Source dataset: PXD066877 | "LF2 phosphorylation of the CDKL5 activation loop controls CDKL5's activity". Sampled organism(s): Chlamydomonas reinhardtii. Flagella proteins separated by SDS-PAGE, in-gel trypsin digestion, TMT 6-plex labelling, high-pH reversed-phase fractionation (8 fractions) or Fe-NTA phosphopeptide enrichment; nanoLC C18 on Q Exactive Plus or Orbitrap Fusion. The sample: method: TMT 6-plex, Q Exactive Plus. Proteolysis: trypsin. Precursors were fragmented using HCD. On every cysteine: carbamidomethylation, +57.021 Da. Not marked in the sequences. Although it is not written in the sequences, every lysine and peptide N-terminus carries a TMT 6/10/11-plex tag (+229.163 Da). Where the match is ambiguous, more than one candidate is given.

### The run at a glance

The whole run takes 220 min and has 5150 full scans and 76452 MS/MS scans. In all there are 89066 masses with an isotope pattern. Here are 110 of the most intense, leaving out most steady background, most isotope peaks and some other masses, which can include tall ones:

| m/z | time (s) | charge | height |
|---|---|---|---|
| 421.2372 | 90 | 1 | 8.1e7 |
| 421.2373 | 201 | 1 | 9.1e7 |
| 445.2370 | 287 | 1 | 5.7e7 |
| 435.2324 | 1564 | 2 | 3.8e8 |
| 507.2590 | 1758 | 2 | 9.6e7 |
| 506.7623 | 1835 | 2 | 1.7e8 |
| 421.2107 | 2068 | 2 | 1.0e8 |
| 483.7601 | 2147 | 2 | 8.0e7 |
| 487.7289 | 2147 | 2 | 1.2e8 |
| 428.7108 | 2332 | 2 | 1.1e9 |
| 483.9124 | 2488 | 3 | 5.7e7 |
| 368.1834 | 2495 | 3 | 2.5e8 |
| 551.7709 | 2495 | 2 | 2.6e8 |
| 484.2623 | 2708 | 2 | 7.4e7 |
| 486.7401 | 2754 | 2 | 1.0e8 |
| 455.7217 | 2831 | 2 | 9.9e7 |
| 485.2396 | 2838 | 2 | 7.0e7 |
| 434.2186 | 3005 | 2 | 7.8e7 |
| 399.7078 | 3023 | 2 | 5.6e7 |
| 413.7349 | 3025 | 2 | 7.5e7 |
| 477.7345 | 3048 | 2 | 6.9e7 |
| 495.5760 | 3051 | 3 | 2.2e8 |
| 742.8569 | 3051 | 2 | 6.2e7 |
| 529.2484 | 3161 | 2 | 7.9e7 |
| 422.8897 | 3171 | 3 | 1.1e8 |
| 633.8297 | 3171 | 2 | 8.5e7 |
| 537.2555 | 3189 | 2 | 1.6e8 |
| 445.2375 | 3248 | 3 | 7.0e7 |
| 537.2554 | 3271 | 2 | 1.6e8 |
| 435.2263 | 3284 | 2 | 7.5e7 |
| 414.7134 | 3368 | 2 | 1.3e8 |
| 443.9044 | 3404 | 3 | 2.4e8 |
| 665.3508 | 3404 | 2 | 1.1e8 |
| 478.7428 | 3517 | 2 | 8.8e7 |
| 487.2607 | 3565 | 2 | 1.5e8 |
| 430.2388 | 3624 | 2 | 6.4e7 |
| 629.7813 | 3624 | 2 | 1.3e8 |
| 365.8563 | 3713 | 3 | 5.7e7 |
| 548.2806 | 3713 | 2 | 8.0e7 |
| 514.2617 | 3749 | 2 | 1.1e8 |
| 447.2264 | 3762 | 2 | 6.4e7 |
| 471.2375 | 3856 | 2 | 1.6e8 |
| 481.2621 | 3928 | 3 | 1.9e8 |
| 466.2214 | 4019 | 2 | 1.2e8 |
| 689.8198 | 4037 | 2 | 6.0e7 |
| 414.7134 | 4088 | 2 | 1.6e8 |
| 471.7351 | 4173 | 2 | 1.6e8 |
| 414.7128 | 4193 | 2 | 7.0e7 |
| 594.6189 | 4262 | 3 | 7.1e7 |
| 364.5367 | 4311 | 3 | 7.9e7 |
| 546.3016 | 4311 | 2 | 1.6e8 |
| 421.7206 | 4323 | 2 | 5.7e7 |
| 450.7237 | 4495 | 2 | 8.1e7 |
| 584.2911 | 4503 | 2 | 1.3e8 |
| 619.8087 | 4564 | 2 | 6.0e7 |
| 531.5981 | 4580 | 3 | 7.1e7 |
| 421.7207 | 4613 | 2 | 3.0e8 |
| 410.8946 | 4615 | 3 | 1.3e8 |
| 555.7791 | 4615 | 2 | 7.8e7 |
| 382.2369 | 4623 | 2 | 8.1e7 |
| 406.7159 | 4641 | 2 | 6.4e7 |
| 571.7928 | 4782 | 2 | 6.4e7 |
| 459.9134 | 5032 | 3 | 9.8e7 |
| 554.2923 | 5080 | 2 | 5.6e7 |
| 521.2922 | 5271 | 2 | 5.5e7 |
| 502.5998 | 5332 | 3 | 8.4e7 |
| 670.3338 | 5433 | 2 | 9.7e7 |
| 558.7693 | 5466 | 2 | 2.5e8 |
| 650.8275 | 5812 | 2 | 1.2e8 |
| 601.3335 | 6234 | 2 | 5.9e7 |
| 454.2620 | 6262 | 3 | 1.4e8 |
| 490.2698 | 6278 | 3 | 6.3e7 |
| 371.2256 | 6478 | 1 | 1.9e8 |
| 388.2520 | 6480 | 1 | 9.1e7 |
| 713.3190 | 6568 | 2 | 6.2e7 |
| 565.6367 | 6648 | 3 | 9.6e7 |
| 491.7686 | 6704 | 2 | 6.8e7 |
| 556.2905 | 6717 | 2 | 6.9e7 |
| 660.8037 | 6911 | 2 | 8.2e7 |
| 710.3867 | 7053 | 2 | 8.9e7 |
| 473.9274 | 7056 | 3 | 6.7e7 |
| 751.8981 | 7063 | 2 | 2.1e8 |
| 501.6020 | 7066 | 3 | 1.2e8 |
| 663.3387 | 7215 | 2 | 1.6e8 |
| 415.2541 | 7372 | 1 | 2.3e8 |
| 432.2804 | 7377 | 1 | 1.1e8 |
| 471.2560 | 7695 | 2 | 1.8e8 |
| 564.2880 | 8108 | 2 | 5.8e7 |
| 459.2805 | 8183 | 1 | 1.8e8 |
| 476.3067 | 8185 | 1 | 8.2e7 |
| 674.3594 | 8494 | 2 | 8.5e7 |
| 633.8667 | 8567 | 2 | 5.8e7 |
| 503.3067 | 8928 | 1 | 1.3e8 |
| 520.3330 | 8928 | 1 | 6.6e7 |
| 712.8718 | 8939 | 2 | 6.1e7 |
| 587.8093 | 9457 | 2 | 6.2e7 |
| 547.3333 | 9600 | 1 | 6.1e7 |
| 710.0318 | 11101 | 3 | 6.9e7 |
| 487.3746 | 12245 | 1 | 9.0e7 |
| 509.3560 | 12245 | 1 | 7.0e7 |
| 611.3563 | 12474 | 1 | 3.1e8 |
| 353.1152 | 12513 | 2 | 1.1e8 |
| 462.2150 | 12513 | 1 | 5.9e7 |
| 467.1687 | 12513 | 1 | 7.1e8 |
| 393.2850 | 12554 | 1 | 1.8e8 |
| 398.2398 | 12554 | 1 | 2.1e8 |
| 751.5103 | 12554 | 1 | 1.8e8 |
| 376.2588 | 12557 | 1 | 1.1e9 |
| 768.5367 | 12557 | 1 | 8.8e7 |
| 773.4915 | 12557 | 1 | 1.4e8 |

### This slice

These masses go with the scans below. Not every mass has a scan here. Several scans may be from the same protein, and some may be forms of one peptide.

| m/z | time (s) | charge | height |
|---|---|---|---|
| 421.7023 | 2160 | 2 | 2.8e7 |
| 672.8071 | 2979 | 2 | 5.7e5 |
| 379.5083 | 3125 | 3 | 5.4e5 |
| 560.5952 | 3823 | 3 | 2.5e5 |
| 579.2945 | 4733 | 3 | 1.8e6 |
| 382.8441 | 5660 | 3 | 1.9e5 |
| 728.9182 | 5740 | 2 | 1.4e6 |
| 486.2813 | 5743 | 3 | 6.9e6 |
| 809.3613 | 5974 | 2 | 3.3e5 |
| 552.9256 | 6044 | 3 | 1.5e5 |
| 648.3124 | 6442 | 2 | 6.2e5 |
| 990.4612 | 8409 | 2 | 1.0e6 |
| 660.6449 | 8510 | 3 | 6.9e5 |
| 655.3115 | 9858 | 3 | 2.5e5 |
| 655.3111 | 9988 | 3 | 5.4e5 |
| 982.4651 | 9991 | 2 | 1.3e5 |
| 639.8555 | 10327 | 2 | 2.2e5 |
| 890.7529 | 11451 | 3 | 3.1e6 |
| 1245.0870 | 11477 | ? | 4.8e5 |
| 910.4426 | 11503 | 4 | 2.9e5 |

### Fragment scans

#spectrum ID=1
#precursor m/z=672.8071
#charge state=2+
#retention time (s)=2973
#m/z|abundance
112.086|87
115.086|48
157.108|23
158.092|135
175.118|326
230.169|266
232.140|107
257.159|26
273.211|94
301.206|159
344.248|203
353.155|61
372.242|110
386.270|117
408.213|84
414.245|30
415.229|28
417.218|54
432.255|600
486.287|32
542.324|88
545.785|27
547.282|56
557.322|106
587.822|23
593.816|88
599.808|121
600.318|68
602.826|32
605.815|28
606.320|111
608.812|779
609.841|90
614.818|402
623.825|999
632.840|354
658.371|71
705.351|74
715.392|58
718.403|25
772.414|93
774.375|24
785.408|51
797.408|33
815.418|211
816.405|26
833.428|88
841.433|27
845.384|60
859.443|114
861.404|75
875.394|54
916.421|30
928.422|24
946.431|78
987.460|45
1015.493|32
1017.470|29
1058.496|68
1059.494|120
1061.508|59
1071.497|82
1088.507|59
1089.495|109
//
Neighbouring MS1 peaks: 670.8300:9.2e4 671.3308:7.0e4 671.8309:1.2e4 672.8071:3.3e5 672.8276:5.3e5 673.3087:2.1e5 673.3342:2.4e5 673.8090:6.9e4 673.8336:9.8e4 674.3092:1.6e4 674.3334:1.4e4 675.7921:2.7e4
What it could be:
  AAGGATGGSSS[+79.9663]GR (prob. 0.65)
  AAGGATGGSS[+79.9663]SGR (prob. 0.25)
  AAGGATGGS[+79.9663]SSGR (prob. 0.05)
The doubt is over which residue is modified.
What each peak is for the leading candidate:
112.086 → imm. R-NH3
157.108 → y1-H2O
158.092 → y1-NH3
175.118 → y1
230.169 → intact tag
232.140 → y2
273.211 → a1
301.206 → b1
344.248 → a2
372.242 → b2
486.287 → b4
557.322 → b5
658.371 → b6
715.392 → b7
772.414 → b8
841.433 → b9-H2O
859.443 → b9
875.394 → y11-H3PO4
946.431 → y12-H3PO4
1015.493 → b11-H3PO4

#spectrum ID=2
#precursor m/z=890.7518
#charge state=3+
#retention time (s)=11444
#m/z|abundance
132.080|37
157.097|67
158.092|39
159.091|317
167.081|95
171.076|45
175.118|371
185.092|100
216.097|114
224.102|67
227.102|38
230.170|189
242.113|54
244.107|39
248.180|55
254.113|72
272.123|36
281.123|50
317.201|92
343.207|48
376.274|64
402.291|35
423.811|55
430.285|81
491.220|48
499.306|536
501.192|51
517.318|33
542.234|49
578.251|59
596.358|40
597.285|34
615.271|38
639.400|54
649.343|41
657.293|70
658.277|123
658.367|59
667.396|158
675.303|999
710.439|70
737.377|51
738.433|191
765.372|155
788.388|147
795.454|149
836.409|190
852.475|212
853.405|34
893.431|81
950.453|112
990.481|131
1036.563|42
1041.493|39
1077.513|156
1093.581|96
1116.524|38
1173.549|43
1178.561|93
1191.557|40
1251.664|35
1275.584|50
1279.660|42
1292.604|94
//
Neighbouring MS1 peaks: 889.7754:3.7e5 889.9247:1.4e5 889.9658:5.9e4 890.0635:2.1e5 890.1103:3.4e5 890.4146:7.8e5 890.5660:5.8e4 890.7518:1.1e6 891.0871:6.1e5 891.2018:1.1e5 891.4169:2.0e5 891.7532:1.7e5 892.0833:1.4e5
What it could be:
  SLS[+79.9663]PAAGGPSGWNTSTTLPSSNDR isolated at M+1 (prob. 0.99)
What each peak is:
157.097 → internal PS-CO
158.092 → y1-NH3
159.091 → imm. W
167.081 → internal PS-H2O
175.118 → y1
185.092 → internal PS
216.097 → internal NT
224.102 → internal GPS-H2O
230.170 → intact tag
242.113 → internal GPS
244.107 → internal GW
254.113 → internal PSS-H2O
272.123 → internal PSS
317.201 → b1
402.291 → a2
430.285 → b2
491.220 → y4
499.306 → b3-H3PO4
501.192 → internal PSSND
542.234 → internal PSGWN
578.251 → y5
596.358 → b4-H3PO4
597.285 → b3
657.293 → y6-H2O
658.277 → y6-NH3
667.396 → b5-H3PO4
675.303 → y6
737.377 → a5
738.433 → b6-H3PO4
765.372 → b5
788.388 → y7
795.454 → b7-H3PO4
836.409 → b6
852.475 → b8-H3PO4
893.431 → b7
950.453 → b8
990.481 → y9
1036.563 → b10-H3PO4
1077.513 → y10
1093.581 → b11-H3PO4
1116.524 → b10-H2O
1173.549 → b11-H2O
1178.561 → y11
1191.557 → b11
1275.584 → y12-NH3
1279.660 → b12-H3PO4
1292.604 → y12

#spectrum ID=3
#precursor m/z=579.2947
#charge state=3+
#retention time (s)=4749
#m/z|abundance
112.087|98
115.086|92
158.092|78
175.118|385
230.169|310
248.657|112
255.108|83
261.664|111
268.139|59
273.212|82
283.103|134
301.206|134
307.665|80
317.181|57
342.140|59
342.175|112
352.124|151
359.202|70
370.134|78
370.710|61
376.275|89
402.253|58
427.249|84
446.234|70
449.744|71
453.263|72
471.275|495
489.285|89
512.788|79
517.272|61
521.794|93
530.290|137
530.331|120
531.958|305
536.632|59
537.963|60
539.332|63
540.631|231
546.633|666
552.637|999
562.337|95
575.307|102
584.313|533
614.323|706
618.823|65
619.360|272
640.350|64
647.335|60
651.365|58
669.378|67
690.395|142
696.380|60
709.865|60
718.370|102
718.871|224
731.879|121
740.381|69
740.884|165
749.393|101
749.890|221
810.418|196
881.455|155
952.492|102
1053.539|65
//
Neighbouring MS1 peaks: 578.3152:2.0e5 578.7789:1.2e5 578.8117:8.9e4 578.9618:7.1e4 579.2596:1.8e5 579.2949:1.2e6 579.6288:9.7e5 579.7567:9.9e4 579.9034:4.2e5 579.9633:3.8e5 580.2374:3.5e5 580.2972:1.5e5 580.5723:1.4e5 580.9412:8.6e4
What it could be: unknown

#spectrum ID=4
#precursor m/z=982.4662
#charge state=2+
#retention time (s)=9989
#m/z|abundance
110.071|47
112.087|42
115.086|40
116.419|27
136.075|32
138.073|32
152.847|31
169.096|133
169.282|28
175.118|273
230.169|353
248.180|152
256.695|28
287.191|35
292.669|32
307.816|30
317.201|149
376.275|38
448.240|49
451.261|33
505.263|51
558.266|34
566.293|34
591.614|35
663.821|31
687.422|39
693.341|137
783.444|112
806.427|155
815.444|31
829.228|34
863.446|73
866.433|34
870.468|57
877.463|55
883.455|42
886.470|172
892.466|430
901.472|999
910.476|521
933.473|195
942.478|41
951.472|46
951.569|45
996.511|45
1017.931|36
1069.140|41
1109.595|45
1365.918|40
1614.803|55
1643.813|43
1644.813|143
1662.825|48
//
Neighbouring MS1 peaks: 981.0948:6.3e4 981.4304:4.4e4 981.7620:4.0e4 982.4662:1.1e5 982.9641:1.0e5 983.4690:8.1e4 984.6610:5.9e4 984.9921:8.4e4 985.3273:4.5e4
What it could be:
  SMGSTLGS[+79.9663]SGGGAM[+15.9949]LVAR (prob. 0.45)
  SMGSTLGSS[+79.9663]GGGAM[+15.9949]LVAR (prob. 0.45)
The doubt is over which residue is modified.
What each peak is for the leading candidate:
112.087 → imm. R-NH3
175.118 → y1
230.169 → intact tag
317.201 → b1
448.240 → b2
505.263 → b3
693.341 → b5
783.444 → y9-CH4SO
806.427 → b6
863.446 → b7
933.473 → parent-H3PO4^2

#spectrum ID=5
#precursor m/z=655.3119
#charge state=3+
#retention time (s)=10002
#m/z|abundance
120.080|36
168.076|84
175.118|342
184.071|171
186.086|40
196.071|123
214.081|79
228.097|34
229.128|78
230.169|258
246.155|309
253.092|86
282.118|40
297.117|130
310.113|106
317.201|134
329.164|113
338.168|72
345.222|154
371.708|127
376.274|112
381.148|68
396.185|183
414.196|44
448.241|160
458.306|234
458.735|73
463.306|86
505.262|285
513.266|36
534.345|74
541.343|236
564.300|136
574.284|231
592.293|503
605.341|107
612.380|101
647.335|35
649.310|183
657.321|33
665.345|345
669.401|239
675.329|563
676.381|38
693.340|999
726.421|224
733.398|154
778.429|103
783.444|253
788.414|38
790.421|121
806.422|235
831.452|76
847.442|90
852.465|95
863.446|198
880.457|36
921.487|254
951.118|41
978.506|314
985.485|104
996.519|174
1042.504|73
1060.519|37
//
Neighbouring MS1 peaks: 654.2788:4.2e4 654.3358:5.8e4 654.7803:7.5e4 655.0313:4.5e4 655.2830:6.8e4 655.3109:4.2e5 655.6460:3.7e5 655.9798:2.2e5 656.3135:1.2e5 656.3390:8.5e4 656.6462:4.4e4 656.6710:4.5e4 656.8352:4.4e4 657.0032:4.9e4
What it could be:
  SMGSTLGSS[+79.9663]GGGAM[+15.9949]LVAR (prob. 0.85)
  SMGSTLGS[+79.9663]SGGGAM[+15.9949]LVAR (prob. 0.15)
The doubt is over which residue is modified.
What each peak is for the leading candidate:
175.118 → y1
186.086 → internal GGA
229.128 → y2-NH3
230.169 → intact tag
246.155 → y2
317.201 → b1
345.222 → y3
448.241 → b2
458.306 → y4
458.735 → y10-H3PO4^2
505.262 → b3
541.343 → y5-CH4SO
564.300 → a4
574.284 → b4-H2O
592.293 → b4
605.341 → y5
612.380 → y6-CH4SO
649.310 → parent-H2O^3
665.345 → a5
669.401 → y7-CH4SO
675.329 → b5-H2O
676.381 → y6
693.340 → b5
726.421 → y8-CH4SO
733.398 → y7
778.429 → a6
783.444 → y9-CH4SO
788.414 → b6-H2O
790.421 → y8
806.422 → b6
847.442 → y9
863.446 → b7
1060.519 → y12-H3PO4

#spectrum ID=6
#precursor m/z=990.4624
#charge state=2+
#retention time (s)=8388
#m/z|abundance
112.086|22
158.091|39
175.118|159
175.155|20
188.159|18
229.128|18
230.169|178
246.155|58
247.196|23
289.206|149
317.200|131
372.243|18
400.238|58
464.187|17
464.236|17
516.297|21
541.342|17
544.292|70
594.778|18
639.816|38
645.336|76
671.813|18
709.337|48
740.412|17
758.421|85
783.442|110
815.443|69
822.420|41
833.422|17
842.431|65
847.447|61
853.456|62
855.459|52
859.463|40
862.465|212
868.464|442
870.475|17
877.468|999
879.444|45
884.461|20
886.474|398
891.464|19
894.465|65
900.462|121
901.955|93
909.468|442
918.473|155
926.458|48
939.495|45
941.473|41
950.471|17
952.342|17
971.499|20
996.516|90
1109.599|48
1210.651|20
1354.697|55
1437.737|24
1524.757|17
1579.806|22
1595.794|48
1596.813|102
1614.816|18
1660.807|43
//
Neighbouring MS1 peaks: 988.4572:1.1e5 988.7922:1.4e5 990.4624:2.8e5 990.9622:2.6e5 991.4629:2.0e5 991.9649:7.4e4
Against scan 5, this peptide measures about 16.00 Da heavier. Shared peaks include that scan's b1, y1, y2 and y9. Moved by the same mass: that scan's b2 to 464.236, b5 to 709.337, b6 to 822.420, b7 to 879.444.
What it could be:
  SM[+15.9949]GSTLGSS[+79.9663]GGGAM[+15.9949]LVAR (prob. 0.50)
  SM[+15.9949]GSTLGS[+79.9663]SGGGAM[+15.9949]LVAR (prob. 0.40)
The doubt is over which residue is modified.
What each peak is for the leading candidate:
112.086 → imm. R-NH3
158.091 → y1-NH3
175.118 → y1
229.128 → y2-NH3
230.169 → intact tag
246.155 → y2
289.206 → a1
317.200 → b1
400.238 → b2-CH4SO
464.236 → b2
541.342 → y5-CH4SO
544.292 → b4-CH4SO
645.336 → b5-CH4SO
709.337 → b5
758.421 → b6-CH4SO
783.442 → y9-CH4SO
815.443 → b7-CH4SO
822.420 → b6
847.447 → y9
879.444 → b7
941.473 → parent-H3PO4^2

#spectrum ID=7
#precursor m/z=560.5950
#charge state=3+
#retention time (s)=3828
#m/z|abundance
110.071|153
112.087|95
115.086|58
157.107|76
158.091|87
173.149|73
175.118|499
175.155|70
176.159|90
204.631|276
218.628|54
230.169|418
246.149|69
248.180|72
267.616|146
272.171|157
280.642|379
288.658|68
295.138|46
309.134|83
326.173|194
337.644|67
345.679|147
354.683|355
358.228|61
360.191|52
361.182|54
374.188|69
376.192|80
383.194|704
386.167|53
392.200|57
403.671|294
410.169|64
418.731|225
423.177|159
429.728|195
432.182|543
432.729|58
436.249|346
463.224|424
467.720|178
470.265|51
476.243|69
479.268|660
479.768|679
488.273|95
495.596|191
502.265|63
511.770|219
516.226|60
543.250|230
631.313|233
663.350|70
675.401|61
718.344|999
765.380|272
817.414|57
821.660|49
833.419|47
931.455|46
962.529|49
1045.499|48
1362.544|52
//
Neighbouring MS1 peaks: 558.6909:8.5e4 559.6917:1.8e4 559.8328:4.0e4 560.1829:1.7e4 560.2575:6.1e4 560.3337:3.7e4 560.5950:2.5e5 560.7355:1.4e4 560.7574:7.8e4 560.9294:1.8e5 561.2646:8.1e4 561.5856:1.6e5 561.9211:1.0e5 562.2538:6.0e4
What it could be:
  S[+79.9663]HTGGGGVSAPSSNR (prob. 0.99)
What each peak is:
110.071 → imm. H
112.087 → imm. R-NH3
157.107 → y1-H2O
158.091 → y1-NH3
175.118 → y1
218.628 → b2-H3PO4^2
230.169 → intact tag
267.616 → b2^2
280.642 → y5^2
309.134 → b3-H2O^2
326.173 → b5-H3PO4^2
337.644 → b4-H2O^2
354.683 → b6-H3PO4^2
376.192 → y3
383.194 → b7-H3PO4^2
386.167 → internal PSSN
403.671 → b6^2
423.177 → b7-H2O^2
432.182 → b7^2
432.729 → b8-H3PO4^2
436.249 → b2-H3PO4
463.224 → y4
476.243 → b9-H3PO4^2
543.250 → y5-NH3
631.313 → y6
718.344 → y7
765.380 → b7-H3PO4
817.414 → y8
931.455 → y10
1045.499 → y12

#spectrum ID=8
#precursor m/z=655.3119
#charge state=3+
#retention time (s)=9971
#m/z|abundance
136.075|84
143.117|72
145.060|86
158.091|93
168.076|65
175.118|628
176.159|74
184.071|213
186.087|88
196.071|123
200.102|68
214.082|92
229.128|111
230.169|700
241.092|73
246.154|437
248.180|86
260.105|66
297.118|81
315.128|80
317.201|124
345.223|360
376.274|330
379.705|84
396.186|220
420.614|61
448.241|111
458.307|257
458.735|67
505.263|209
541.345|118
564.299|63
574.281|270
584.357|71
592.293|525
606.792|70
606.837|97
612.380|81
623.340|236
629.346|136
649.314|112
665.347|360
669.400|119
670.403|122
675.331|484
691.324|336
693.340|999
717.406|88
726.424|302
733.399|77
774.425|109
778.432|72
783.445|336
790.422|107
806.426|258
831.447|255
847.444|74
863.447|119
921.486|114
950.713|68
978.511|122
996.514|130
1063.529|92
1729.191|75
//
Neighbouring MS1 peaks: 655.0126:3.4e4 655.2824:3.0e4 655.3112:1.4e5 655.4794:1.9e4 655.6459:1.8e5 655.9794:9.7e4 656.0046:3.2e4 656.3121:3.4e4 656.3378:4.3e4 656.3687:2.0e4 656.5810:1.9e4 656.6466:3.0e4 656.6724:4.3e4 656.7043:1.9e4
The same precursor as scan 5. Shared peaks include that scan's b7, y1, y2, y3, y4, y7, y8 and y9.
What it could be:
  SMGSTLGSS[+79.9663]GGGAM[+15.9949]LVAR (prob. 0.75)
  SMGSTLGS[+79.9663]SGGGAM[+15.9949]LVAR (prob. 0.20)
The doubt is over which residue is modified.
What each peak is for the leading candidate:
145.060 → internal GS
158.091 → y1-NH3
175.118 → y1
186.087 → internal GGA
229.128 → y2-NH3
230.169 → intact tag
246.154 → y2
317.201 → b1
345.223 → y3
448.241 → b2
458.307 → y4
458.735 → y10-H3PO4^2
505.263 → b3
541.345 → y5-CH4SO
564.299 → a4
574.281 → b4-H2O
592.293 → b4
612.380 → y6-CH4SO
665.347 → a5
669.400 → y7-CH4SO
675.331 → b5-H2O
693.340 → b5
726.424 → y8-CH4SO
733.399 → y7
778.432 → a6
783.445 → y9-CH4SO
790.422 → y8
806.426 → b6
847.444 → y9
863.447 → b7

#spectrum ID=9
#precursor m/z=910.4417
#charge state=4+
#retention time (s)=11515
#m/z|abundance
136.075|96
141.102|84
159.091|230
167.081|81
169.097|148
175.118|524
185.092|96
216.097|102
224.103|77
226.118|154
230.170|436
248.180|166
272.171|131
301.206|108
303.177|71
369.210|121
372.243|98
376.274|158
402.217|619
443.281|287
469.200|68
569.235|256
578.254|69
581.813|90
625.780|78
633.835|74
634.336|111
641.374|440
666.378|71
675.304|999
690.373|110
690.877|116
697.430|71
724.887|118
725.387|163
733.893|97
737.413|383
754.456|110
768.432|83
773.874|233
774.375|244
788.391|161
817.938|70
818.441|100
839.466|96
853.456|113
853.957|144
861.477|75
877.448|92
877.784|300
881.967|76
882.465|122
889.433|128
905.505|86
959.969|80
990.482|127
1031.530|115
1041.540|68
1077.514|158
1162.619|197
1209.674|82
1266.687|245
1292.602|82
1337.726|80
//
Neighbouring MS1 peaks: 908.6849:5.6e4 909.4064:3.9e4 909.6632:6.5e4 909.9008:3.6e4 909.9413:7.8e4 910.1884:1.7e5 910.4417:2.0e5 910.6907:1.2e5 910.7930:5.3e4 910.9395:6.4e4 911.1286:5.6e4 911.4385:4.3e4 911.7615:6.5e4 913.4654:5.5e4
What it could be:
  GDPAAATLDRS[+79.9663]LSPAAGGPSGWNTSTTLPSSNDR isolated at M+2 (prob. 0.65)
  GDPAAAT[+79.9663]LDRSLSPAAGGPSGWNTSTTLPSSNDR isolated at M+2 (prob. 0.15)
  GDPAAATLDRSLS[+79.9663]PAAGGPSGWNTSTTLPSSNDR isolated at M+2 (prob. 0.10)
The doubt is over which residue is modified.
What each peak is for the leading candidate:
141.102 → internal PA-CO
159.091 → imm. W
167.081 → internal SP-H2O
169.097 → internal PA
175.118 → y1
185.092 → internal SP
216.097 → internal NT
230.170 → intact tag
369.210 → internal LSPA
402.217 → b2
578.254 → y5
633.835 → b11-H3PO4^2
634.336 → b11-H3PO4^2 13C
675.304 → y6
690.373 → b12-H3PO4^2
690.877 → b12-H3PO4^2 13C
733.893 → b13-H3PO4^2
773.874 → b13-H2O^2
774.375 → b13-H2O^2 13C
788.391 → y7
817.938 → b15-H3PO4^2
818.441 → b15-H3PO4^2 13C
853.456 → b16-H3PO4^2
853.957 → b16-H3PO4^2 13C
881.967 → b17-H3PO4^2
882.465 → b17-H3PO4^2 13C
889.433 → y8
990.482 → y9
1041.540 → b9
1077.514 → y10
1292.602 → y12

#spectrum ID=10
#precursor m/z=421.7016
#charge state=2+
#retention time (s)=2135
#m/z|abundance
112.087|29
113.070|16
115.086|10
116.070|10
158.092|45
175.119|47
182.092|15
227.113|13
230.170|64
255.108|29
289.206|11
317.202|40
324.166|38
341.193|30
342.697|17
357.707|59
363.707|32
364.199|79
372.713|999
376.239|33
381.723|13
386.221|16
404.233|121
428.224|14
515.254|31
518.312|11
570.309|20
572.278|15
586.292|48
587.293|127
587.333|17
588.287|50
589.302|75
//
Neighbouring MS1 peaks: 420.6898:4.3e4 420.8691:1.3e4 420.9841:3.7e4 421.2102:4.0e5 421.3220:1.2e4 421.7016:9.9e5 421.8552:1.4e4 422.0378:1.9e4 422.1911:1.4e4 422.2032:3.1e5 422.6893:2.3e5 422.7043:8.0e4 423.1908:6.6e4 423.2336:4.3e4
What it could be: not identified

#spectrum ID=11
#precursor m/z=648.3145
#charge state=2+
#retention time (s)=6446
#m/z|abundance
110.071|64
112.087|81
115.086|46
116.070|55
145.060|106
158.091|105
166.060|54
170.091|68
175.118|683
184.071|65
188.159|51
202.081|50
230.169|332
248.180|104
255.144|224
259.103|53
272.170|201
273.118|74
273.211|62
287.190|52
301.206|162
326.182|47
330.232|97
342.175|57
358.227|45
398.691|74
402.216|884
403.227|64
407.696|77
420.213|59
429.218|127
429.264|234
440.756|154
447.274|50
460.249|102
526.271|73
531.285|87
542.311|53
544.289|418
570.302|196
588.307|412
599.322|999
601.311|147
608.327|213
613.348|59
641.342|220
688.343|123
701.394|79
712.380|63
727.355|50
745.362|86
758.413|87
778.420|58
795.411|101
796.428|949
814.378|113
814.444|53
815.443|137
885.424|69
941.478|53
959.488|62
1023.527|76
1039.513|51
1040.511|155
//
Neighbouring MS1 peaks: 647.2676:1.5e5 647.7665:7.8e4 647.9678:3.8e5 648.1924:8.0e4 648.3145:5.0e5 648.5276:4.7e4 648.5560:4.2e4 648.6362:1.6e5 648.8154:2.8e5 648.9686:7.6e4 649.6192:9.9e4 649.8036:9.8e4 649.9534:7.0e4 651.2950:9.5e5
What it could be:
  GDPAAAT[+79.9663]LDR (prob. 0.99)
What each peak is:
112.087 → imm. R-NH3
158.091 → y1-NH3
175.118 → y1
230.169 → intact tag
273.118 → y2-NH3
287.190 → b1
402.216 → b2
403.227 → y3
542.311 → a4
570.302 → b4
599.322 → parent-H3PO4^2
613.348 → a5
641.342 → b5
712.380 → b6
795.411 → b7-H3PO4
796.428 → y8-H3PO4
1023.527 → b9-H3PO4

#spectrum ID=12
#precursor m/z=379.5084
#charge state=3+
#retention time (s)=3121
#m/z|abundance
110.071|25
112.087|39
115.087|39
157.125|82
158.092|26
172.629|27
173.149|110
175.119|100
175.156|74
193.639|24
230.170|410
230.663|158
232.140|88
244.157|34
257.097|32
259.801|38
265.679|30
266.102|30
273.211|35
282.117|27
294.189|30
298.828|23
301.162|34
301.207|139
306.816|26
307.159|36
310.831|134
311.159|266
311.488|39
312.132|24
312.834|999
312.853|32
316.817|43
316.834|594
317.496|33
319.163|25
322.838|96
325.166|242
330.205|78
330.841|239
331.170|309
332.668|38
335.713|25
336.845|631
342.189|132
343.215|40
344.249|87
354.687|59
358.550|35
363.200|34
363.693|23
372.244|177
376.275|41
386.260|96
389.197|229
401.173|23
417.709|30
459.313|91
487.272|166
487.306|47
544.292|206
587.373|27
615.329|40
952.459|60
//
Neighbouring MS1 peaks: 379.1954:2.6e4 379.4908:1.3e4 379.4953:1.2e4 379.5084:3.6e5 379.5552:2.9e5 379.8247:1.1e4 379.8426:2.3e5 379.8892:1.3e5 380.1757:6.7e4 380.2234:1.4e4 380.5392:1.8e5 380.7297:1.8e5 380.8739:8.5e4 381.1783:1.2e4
What it could be: unknown

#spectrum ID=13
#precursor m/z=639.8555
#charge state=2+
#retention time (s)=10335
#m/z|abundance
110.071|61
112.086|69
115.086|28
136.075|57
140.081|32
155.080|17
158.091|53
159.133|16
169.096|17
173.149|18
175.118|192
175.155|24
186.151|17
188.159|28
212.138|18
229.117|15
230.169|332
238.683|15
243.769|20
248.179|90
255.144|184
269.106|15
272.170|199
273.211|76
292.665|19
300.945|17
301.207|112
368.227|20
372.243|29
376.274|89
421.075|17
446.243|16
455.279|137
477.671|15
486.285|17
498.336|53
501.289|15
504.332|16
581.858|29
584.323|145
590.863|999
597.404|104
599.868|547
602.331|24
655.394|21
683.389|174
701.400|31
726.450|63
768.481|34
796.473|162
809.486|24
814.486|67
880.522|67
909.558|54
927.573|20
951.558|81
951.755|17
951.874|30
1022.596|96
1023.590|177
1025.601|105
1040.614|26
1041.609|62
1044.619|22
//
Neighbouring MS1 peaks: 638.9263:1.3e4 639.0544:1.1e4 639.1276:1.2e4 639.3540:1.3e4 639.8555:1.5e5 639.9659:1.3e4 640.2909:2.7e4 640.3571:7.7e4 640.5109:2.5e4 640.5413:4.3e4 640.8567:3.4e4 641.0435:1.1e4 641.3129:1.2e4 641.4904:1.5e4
What it could be:
  AAT[+79.9663]EVLLPR (prob. 0.99)
What each peak is:
112.086 → imm. R-NH3
158.091 → y1-NH3
175.118 → y1
229.117 → internal EV
230.169 → intact tag
255.144 → y2-NH3
272.170 → y2
273.211 → a1
301.207 → b1
368.227 → y3-NH3
372.243 → b2
455.279 → b3-H3PO4
498.336 → y4
584.323 → b4-H3PO4
590.863 → parent-H3PO4^2
597.404 → y5
683.389 → b5-H3PO4
726.450 → y6
796.473 → b6-H3PO4
809.486 → y7-H3PO4
880.522 → y8-H3PO4
909.558 → b7-H3PO4

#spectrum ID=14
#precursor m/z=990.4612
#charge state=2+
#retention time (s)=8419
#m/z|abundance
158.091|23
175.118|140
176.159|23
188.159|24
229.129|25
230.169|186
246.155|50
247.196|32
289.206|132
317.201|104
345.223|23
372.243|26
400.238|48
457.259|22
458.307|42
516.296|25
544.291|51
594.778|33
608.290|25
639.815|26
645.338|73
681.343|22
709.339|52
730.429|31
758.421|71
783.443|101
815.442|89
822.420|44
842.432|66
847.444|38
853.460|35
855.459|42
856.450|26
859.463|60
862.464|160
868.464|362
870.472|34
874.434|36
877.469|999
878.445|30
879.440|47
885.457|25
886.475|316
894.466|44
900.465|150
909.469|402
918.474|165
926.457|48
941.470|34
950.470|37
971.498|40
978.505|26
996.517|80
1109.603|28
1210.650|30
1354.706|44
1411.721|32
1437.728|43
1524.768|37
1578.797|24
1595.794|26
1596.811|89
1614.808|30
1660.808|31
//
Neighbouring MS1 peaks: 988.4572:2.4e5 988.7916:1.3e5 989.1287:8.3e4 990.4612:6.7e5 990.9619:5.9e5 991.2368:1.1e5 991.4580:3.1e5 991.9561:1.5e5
Relative to scan 5, the neutral mass is about 15.99 Da heavier. Shared peaks include scan 5's b1, y1, y2, y3, y4 and y9. Moved by the same mass: scan 5's b4 to 608.290, b5 to 709.339, b6 to 822.420, b7 to 879.440.
What it could be:
  SM[+15.9949]GSTLGSS[+79.9663]GGGAM[+15.9949]LVAR (prob. 0.50)
  SM[+15.9949]GSTLGS[+79.9663]SGGGAM[+15.9949]LVAR (prob. 0.45)
The doubt is over which residue is modified.
What each peak is for the leading candidate:
158.091 → y1-NH3
175.118 → y1
229.129 → y2-NH3
230.169 → intact tag
246.155 → y2
289.206 → a1
317.201 → b1
345.223 → y3
400.238 → b2-CH4SO
457.259 → b3-CH4SO
458.307 → y4
544.291 → b4-CH4SO
608.290 → b4
645.338 → b5-CH4SO
681.343 → y15-H3PO4^2
709.339 → b5
758.421 → b6-CH4SO
783.443 → y9-CH4SO
815.442 → b7-CH4SO
822.420 → b6
847.444 → y9
879.440 → b7
941.470 → parent-H3PO4^2

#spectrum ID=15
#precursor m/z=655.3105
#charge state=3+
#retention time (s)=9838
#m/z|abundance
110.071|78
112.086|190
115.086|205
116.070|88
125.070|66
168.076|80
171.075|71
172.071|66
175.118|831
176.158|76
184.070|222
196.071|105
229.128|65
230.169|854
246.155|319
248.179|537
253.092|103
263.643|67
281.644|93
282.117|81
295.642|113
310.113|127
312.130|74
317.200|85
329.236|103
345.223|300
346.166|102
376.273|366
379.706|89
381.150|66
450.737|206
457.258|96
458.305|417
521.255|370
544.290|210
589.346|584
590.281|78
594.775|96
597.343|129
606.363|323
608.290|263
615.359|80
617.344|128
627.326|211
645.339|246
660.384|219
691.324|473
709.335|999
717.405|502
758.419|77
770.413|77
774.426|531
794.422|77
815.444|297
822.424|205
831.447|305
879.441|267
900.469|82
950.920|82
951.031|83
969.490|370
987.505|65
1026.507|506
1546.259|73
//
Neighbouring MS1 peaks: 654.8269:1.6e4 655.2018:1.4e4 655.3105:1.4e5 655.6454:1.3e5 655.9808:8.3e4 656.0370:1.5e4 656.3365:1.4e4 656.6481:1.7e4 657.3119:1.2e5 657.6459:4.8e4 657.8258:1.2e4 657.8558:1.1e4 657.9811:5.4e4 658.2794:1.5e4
The same precursor as scan 5, but 3 min earlier. A modification may sit on another residue here, which would move the fragments between the two sites. The peaks in common include scan 5's b1, y1, y2, y3 and y4.
What it could be:
  SM[+15.9949]GSTLGSS[+79.9663]GGGAMLVAR (prob. 0.90)
  SM[+15.9949]GSTLGS[+79.9663]SGGGAMLVAR (prob. 0.05)
The doubt is over which residue is modified.
What each peak is for the leading candidate:
112.086 → imm. R-NH3
172.071 → internal GGG
175.118 → y1
229.128 → y2-NH3
230.169 → intact tag
246.155 → y2
317.200 → b1
345.223 → y3
450.737 → y10-H3PO4^2
457.258 → b3-CH4SO
458.305 → y4
521.255 → b3
544.290 → b4-CH4SO
589.346 → y5
590.281 → b4-H2O
608.290 → b4
645.339 → b5-CH4SO
660.384 → y6
691.324 → b5-H2O
709.335 → b5
717.405 → y7
758.419 → b6-CH4SO
774.426 → y8
794.422 → a6
815.444 → b7-CH4SO
822.424 → b6
831.447 → y9
879.441 → b7
900.469 → y10-H3PO4
987.505 → y11-H3PO4

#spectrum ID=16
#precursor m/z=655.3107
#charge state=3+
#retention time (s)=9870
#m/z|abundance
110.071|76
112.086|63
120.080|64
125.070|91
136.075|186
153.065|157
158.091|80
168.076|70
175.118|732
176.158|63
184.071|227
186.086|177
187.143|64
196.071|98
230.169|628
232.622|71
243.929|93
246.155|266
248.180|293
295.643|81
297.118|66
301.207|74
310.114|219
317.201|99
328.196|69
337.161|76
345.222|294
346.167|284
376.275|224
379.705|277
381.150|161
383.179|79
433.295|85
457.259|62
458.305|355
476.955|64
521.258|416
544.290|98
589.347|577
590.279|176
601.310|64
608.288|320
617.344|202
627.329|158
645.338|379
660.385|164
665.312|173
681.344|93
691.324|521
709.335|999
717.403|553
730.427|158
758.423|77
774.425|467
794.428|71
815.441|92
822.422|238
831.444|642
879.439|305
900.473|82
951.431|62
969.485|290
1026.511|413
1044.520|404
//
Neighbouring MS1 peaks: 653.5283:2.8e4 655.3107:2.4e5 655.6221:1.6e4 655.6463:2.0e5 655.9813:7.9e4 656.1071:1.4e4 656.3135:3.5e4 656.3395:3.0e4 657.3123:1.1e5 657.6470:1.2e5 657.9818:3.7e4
Same precursor as scan 15. Recurring here: that scan's y2, y3, y4, y5, y6, y7, y8 and y9.
What it could be:
  SM[+15.9949]GSTLGSS[+79.9663]GGGAMLVAR (prob. 0.75)
  SM[+15.9949]GSTLGS[+79.9663]SGGGAMLVAR (prob. 0.25)
The doubt is over which residue is modified.
What each peak is for the leading candidate:
112.086 → imm. R-NH3
158.091 → y1-NH3
175.118 → y1
186.086 → internal GGA
230.169 → intact tag
246.155 → y2
317.201 → b1
328.196 → y3-NH3
345.222 → y3
457.259 → b3-CH4SO
458.305 → y4
521.258 → b3
544.290 → b4-CH4SO
589.347 → y5
590.279 → b4-H2O
608.288 → b4
645.338 → b5-CH4SO
660.385 → y6
681.344 → a5
691.324 → b5-H2O
709.335 → b5
717.403 → y7
758.423 → b6-CH4SO
774.425 → y8
794.428 → a6
815.441 → b7-CH4SO
822.422 → b6
831.444 → y9
879.439 → b7
900.473 → y10-H3PO4
1044.520 → y12-H3PO4

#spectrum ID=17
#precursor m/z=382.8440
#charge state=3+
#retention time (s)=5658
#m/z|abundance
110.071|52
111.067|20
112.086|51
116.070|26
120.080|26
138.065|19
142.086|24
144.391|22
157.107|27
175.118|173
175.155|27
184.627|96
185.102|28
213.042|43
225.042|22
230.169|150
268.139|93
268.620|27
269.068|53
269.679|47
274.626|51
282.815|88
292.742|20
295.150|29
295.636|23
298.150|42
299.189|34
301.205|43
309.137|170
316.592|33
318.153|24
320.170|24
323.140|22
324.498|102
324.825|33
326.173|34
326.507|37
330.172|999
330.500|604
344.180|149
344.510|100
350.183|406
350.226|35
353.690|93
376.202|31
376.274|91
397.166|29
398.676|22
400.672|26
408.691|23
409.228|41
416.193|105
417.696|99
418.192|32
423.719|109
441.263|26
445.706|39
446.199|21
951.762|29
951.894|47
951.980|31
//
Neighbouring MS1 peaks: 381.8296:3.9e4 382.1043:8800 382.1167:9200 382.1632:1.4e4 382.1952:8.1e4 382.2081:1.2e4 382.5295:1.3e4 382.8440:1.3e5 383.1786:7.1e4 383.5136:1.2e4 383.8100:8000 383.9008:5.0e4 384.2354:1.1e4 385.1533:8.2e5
What it could be: not identified

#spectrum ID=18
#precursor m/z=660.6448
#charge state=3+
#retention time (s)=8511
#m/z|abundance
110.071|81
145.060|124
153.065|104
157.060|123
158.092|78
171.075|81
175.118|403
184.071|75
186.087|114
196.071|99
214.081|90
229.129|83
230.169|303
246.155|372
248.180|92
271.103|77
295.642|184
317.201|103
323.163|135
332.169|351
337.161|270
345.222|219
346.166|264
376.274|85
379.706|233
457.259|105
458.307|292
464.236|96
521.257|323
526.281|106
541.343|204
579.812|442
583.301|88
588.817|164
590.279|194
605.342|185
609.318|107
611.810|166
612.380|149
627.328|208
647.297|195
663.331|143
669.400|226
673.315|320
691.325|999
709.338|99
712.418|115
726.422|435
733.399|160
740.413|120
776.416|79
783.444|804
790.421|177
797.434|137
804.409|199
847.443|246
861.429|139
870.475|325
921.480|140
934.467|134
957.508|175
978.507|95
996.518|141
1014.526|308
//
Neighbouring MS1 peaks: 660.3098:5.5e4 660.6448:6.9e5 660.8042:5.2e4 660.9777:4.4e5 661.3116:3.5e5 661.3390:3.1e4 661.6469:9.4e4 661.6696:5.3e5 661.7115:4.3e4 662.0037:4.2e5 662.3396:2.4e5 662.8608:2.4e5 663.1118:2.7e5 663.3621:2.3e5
Against scan 5, the neutral mass is about 16.00 Da heavier. The peaks in common include that scan's y1, y2, y3, y4, y5, y7, y8 and y9. Moved by the same mass: that scan's b2 to 464.236, b3 to 521.257.
What it could be:
  SM[+15.9949]GS[+79.9663]TLGSSGGGAM[+15.9949]LVAR (prob. 0.85)
  SM[+15.9949]GST[+79.9663]LGSSGGGAM[+15.9949]LVAR (prob. 0.10)
The doubt is over which residue is modified.
What each peak is for the leading candidate:
158.092 → y1-NH3
175.118 → y1
186.087 → internal GGA
229.129 → y2-NH3
230.169 → intact tag
246.155 → y2
317.201 → b1
345.222 → y3
457.259 → b3-CH4SO
458.307 → y4
464.236 → b2
521.257 → b3
541.343 → y5-CH4SO
590.279 → b4-H3PO4
605.342 → y5
612.380 → y6-CH4SO
669.400 → y7-CH4SO
691.325 → b5-H3PO4
726.422 → y8-CH4SO
733.399 → y7
783.444 → y9-CH4SO
790.421 → y8
804.409 → b6-H3PO4
847.443 → y9
861.429 → b7-H3PO4
870.475 → y10-CH4SO
934.467 → y10
957.508 → y11-CH4SO
1014.526 → y12-CH4SO

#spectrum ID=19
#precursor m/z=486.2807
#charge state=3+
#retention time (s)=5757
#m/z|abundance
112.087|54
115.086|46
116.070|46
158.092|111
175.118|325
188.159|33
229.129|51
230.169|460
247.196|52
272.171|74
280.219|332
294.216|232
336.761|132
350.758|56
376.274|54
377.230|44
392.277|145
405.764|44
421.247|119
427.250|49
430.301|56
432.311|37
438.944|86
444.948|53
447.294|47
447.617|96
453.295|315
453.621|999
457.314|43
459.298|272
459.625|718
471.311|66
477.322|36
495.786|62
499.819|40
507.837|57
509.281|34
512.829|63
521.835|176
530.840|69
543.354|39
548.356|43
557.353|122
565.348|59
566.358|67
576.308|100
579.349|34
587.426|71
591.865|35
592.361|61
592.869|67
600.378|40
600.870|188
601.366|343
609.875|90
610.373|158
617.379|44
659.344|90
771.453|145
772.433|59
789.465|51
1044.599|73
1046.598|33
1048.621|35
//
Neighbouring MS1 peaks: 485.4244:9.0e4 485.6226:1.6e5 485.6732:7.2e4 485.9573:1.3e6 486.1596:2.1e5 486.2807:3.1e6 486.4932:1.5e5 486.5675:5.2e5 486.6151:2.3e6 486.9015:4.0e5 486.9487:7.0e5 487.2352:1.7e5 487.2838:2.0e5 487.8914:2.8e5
What it could be:
  KLT[+79.9663]GTTAAR (prob. 0.99)
What each peak is:
112.087 → imm. R-NH3
158.092 → y1-NH3
175.118 → y1
229.129 → y2-NH3
230.169 → intact tag
294.216 → b1^2
350.758 → b2^2
392.277 → b3-H3PO4^2
453.621 → parent-H3PO4^3
471.311 → b5-H3PO4^2
521.835 → b6-H3PO4^2
557.353 → b7-H3PO4^2
576.308 → y6
587.426 → b1
592.869 → b8-H3PO4^2
659.344 → y7-H3PO4
772.433 → y8-H3PO4

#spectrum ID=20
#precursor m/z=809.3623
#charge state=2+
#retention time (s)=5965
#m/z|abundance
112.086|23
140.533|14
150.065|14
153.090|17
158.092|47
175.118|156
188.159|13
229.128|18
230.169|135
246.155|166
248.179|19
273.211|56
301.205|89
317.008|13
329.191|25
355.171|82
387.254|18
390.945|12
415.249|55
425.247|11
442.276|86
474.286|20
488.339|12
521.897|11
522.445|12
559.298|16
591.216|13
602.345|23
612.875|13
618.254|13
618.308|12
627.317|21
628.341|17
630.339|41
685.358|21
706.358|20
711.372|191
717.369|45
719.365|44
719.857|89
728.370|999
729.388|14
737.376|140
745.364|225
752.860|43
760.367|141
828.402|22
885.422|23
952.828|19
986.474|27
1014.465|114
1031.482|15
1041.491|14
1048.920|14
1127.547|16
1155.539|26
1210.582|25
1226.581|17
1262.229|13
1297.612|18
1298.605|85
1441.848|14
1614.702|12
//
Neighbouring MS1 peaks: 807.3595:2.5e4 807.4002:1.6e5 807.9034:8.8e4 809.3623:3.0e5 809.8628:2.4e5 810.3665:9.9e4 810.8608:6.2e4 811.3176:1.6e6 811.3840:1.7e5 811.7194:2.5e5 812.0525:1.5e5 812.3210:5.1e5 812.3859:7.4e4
What it could be:
  ANSGADM[+15.9949]GELT[+79.9663]AR (prob. 0.99)
What each peak is:
112.086 → imm. R-NH3
158.092 → y1-NH3
175.118 → y1
229.128 → y2-NH3
230.169 → intact tag
246.155 → y2
273.211 → a1
301.205 → b1
329.191 → y3-H3PO4
387.254 → a2
415.249 → b2
442.276 → y4-H3PO4
474.286 → a3
559.298 → b4
602.345 → a5
628.341 → y6-H3PO4
630.339 → b5
717.369 → a6
745.364 → b6
760.367 → parent-H3PO4^2
828.402 → b7-CH4SO
885.422 → b8-CH4SO
1014.465 → b9-CH4SO
1127.547 → b10-CH4SO

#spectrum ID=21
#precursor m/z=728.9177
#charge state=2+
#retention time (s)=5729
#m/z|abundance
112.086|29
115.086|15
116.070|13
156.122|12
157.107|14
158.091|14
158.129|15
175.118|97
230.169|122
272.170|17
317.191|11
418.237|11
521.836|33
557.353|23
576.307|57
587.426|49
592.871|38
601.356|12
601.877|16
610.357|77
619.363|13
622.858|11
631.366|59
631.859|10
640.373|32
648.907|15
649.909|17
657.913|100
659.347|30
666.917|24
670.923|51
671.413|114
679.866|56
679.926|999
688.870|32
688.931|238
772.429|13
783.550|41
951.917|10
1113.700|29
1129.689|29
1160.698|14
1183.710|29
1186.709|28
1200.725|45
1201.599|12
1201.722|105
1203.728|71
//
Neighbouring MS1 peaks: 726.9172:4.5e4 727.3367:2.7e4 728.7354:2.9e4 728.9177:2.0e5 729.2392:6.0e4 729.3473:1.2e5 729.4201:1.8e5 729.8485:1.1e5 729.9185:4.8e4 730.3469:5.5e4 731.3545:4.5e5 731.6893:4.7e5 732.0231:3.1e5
Same neutral mass as scan 19, in a different charge state and at about the same time. Recurring here: that scan's b1, y1 and y6.
What it could be:
  KLT[+79.9663]GTTAAR (prob. 0.98)
What each peak is:
112.086 → imm. R-NH3
157.107 → y1-H2O
158.091 → y1-NH3
175.118 → y1
230.169 → intact tag
317.191 → y3
418.237 → y4
521.836 → b6-H3PO4^2
557.353 → b7-H3PO4^2
576.307 → y6
587.426 → b1
592.871 → b8-H3PO4^2
659.347 → y7-H3PO4
679.926 → parent-H3PO4^2
772.429 → y8-H3PO4
783.550 → b3-H3PO4
1113.700 → b7-H3PO4

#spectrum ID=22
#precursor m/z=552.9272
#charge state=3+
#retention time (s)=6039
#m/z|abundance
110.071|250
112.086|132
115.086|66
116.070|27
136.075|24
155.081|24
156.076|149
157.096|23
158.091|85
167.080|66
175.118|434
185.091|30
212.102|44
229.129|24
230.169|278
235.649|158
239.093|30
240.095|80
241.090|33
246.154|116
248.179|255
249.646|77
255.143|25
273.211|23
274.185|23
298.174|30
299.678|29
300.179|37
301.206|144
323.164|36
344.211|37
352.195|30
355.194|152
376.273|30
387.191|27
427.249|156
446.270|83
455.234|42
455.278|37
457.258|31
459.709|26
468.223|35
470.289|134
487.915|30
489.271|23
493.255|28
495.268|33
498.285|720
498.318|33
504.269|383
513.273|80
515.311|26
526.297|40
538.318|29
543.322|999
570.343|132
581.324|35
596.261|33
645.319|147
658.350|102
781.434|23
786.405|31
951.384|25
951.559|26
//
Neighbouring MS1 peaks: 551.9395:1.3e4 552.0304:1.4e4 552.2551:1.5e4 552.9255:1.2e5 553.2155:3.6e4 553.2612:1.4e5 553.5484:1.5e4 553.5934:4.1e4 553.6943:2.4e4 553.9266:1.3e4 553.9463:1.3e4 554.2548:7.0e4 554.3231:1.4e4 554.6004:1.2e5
What it could be:
  GGT[+79.9663]AM[+15.9949]QQDPSLAR (prob. 0.99)
What each peak is:
112.086 → imm. R-NH3
157.096 → internal PS-CO
158.091 → y1-NH3
167.080 → internal PS-H2O
175.118 → y1
185.091 → internal PS
229.129 → y2-NH3
230.169 → intact tag
246.154 → y2
298.174 → internal PSL
344.211 → b2
427.249 → b3-H3PO4
446.270 → y4
498.285 → b4-H3PO4
526.297 → y5-NH3
543.322 → y5
596.261 → b4
645.319 → b5-H3PO4
658.350 → y6
786.405 → y7

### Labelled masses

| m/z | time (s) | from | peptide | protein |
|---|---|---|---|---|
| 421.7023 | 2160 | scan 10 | unlabelled | - |
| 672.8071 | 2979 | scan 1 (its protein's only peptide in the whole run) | AAGGATGGSSS[+79.9663]GR (site uncertain) | Protein FAM221A (A0A2K3DZL2) (rests on one peptide) |
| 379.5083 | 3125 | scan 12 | unlabelled | - |
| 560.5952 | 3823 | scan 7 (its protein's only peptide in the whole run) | S[+79.9663]HTGGGGVSAPSSNR | non-specific serine/threonine protein kinase (A8IHF8) (rests on one peptide) |
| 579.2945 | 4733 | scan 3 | unlabelled | - |
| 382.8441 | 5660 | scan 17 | unlabelled | - |
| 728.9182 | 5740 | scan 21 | KLT[+79.9663]GTTAAR | Uncharacterized protein (A0A2K3CSS5) |
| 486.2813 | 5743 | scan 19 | KLT[+79.9663]GTTAAR | Uncharacterized protein (A0A2K3CSS5) |
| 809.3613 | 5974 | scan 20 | ANSGADM[+15.9949]GELT[+79.9663]AR | Uncharacterized protein (A0A2K3CSS5) |
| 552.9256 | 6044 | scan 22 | GGT[+79.9663]AM[+15.9949]QQDPSLAR | Uncharacterized protein (A8JCJ2) |
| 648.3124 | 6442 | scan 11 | GDPAAAT[+79.9663]LDR | Uncharacterized protein (A0A2K3CSS5) |
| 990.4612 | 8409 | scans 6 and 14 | SM[+15.9949]GSTLGSS[+79.9663]GGGAM[+15.9949]LVAR (site uncertain) | Uncharacterized protein (A8JCJ2) |
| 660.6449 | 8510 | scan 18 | SM[+15.9949]GS[+79.9663]TLGSSGGGAM[+15.9949]LVAR (site uncertain) | Uncharacterized protein (A8JCJ2) |
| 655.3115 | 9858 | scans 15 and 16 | SM[+15.9949]GSTLGSS[+79.9663]GGGAMLVAR (site uncertain) | Uncharacterized protein (A8JCJ2) |
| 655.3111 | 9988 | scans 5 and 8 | SMGSTLGSS[+79.9663]GGGAM[+15.9949]LVAR (site uncertain) | Uncharacterized protein (A8JCJ2) |
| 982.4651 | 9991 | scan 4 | SMGSTLGS[+79.9663]SGGGAM[+15.9949]LVAR (site uncertain) | Uncharacterized protein (A8JCJ2) |
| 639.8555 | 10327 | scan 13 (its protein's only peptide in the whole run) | AAT[+79.9663]EVLLPR | Uncharacterized protein (A0A2K3DU89) (rests on one peptide) |
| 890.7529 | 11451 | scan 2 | SLS[+79.9663]PAAGGPSGWNTSTTLPSSNDR isolated at M+1 | Uncharacterized protein (A0A2K3CSS5) |
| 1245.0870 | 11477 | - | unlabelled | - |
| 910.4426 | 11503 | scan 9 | GDPAAATLDRS[+79.9663]LSPAAGGPSGWNTSTTLPSSNDR isolated at M+2 (site uncertain) | Uncharacterized protein (A0A2K3CSS5) |

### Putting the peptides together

- Scans 2, 9, 11, 19, 20 and 21: 5 peptides of Uncharacterized protein (CHLRE_16g650450v5, A0A2K3CSS5). These scans cover residues 67-109 and 154-166 of its 233 residues.
- Scans 4, 5, 6, 8, 14, 15, 16, 18 and 22: 2 peptides of Uncharacterized protein (CHLRE_07g335750v5, A8JCJ2). These scans cover residues 63-75 and 99-116 of its 782 residues.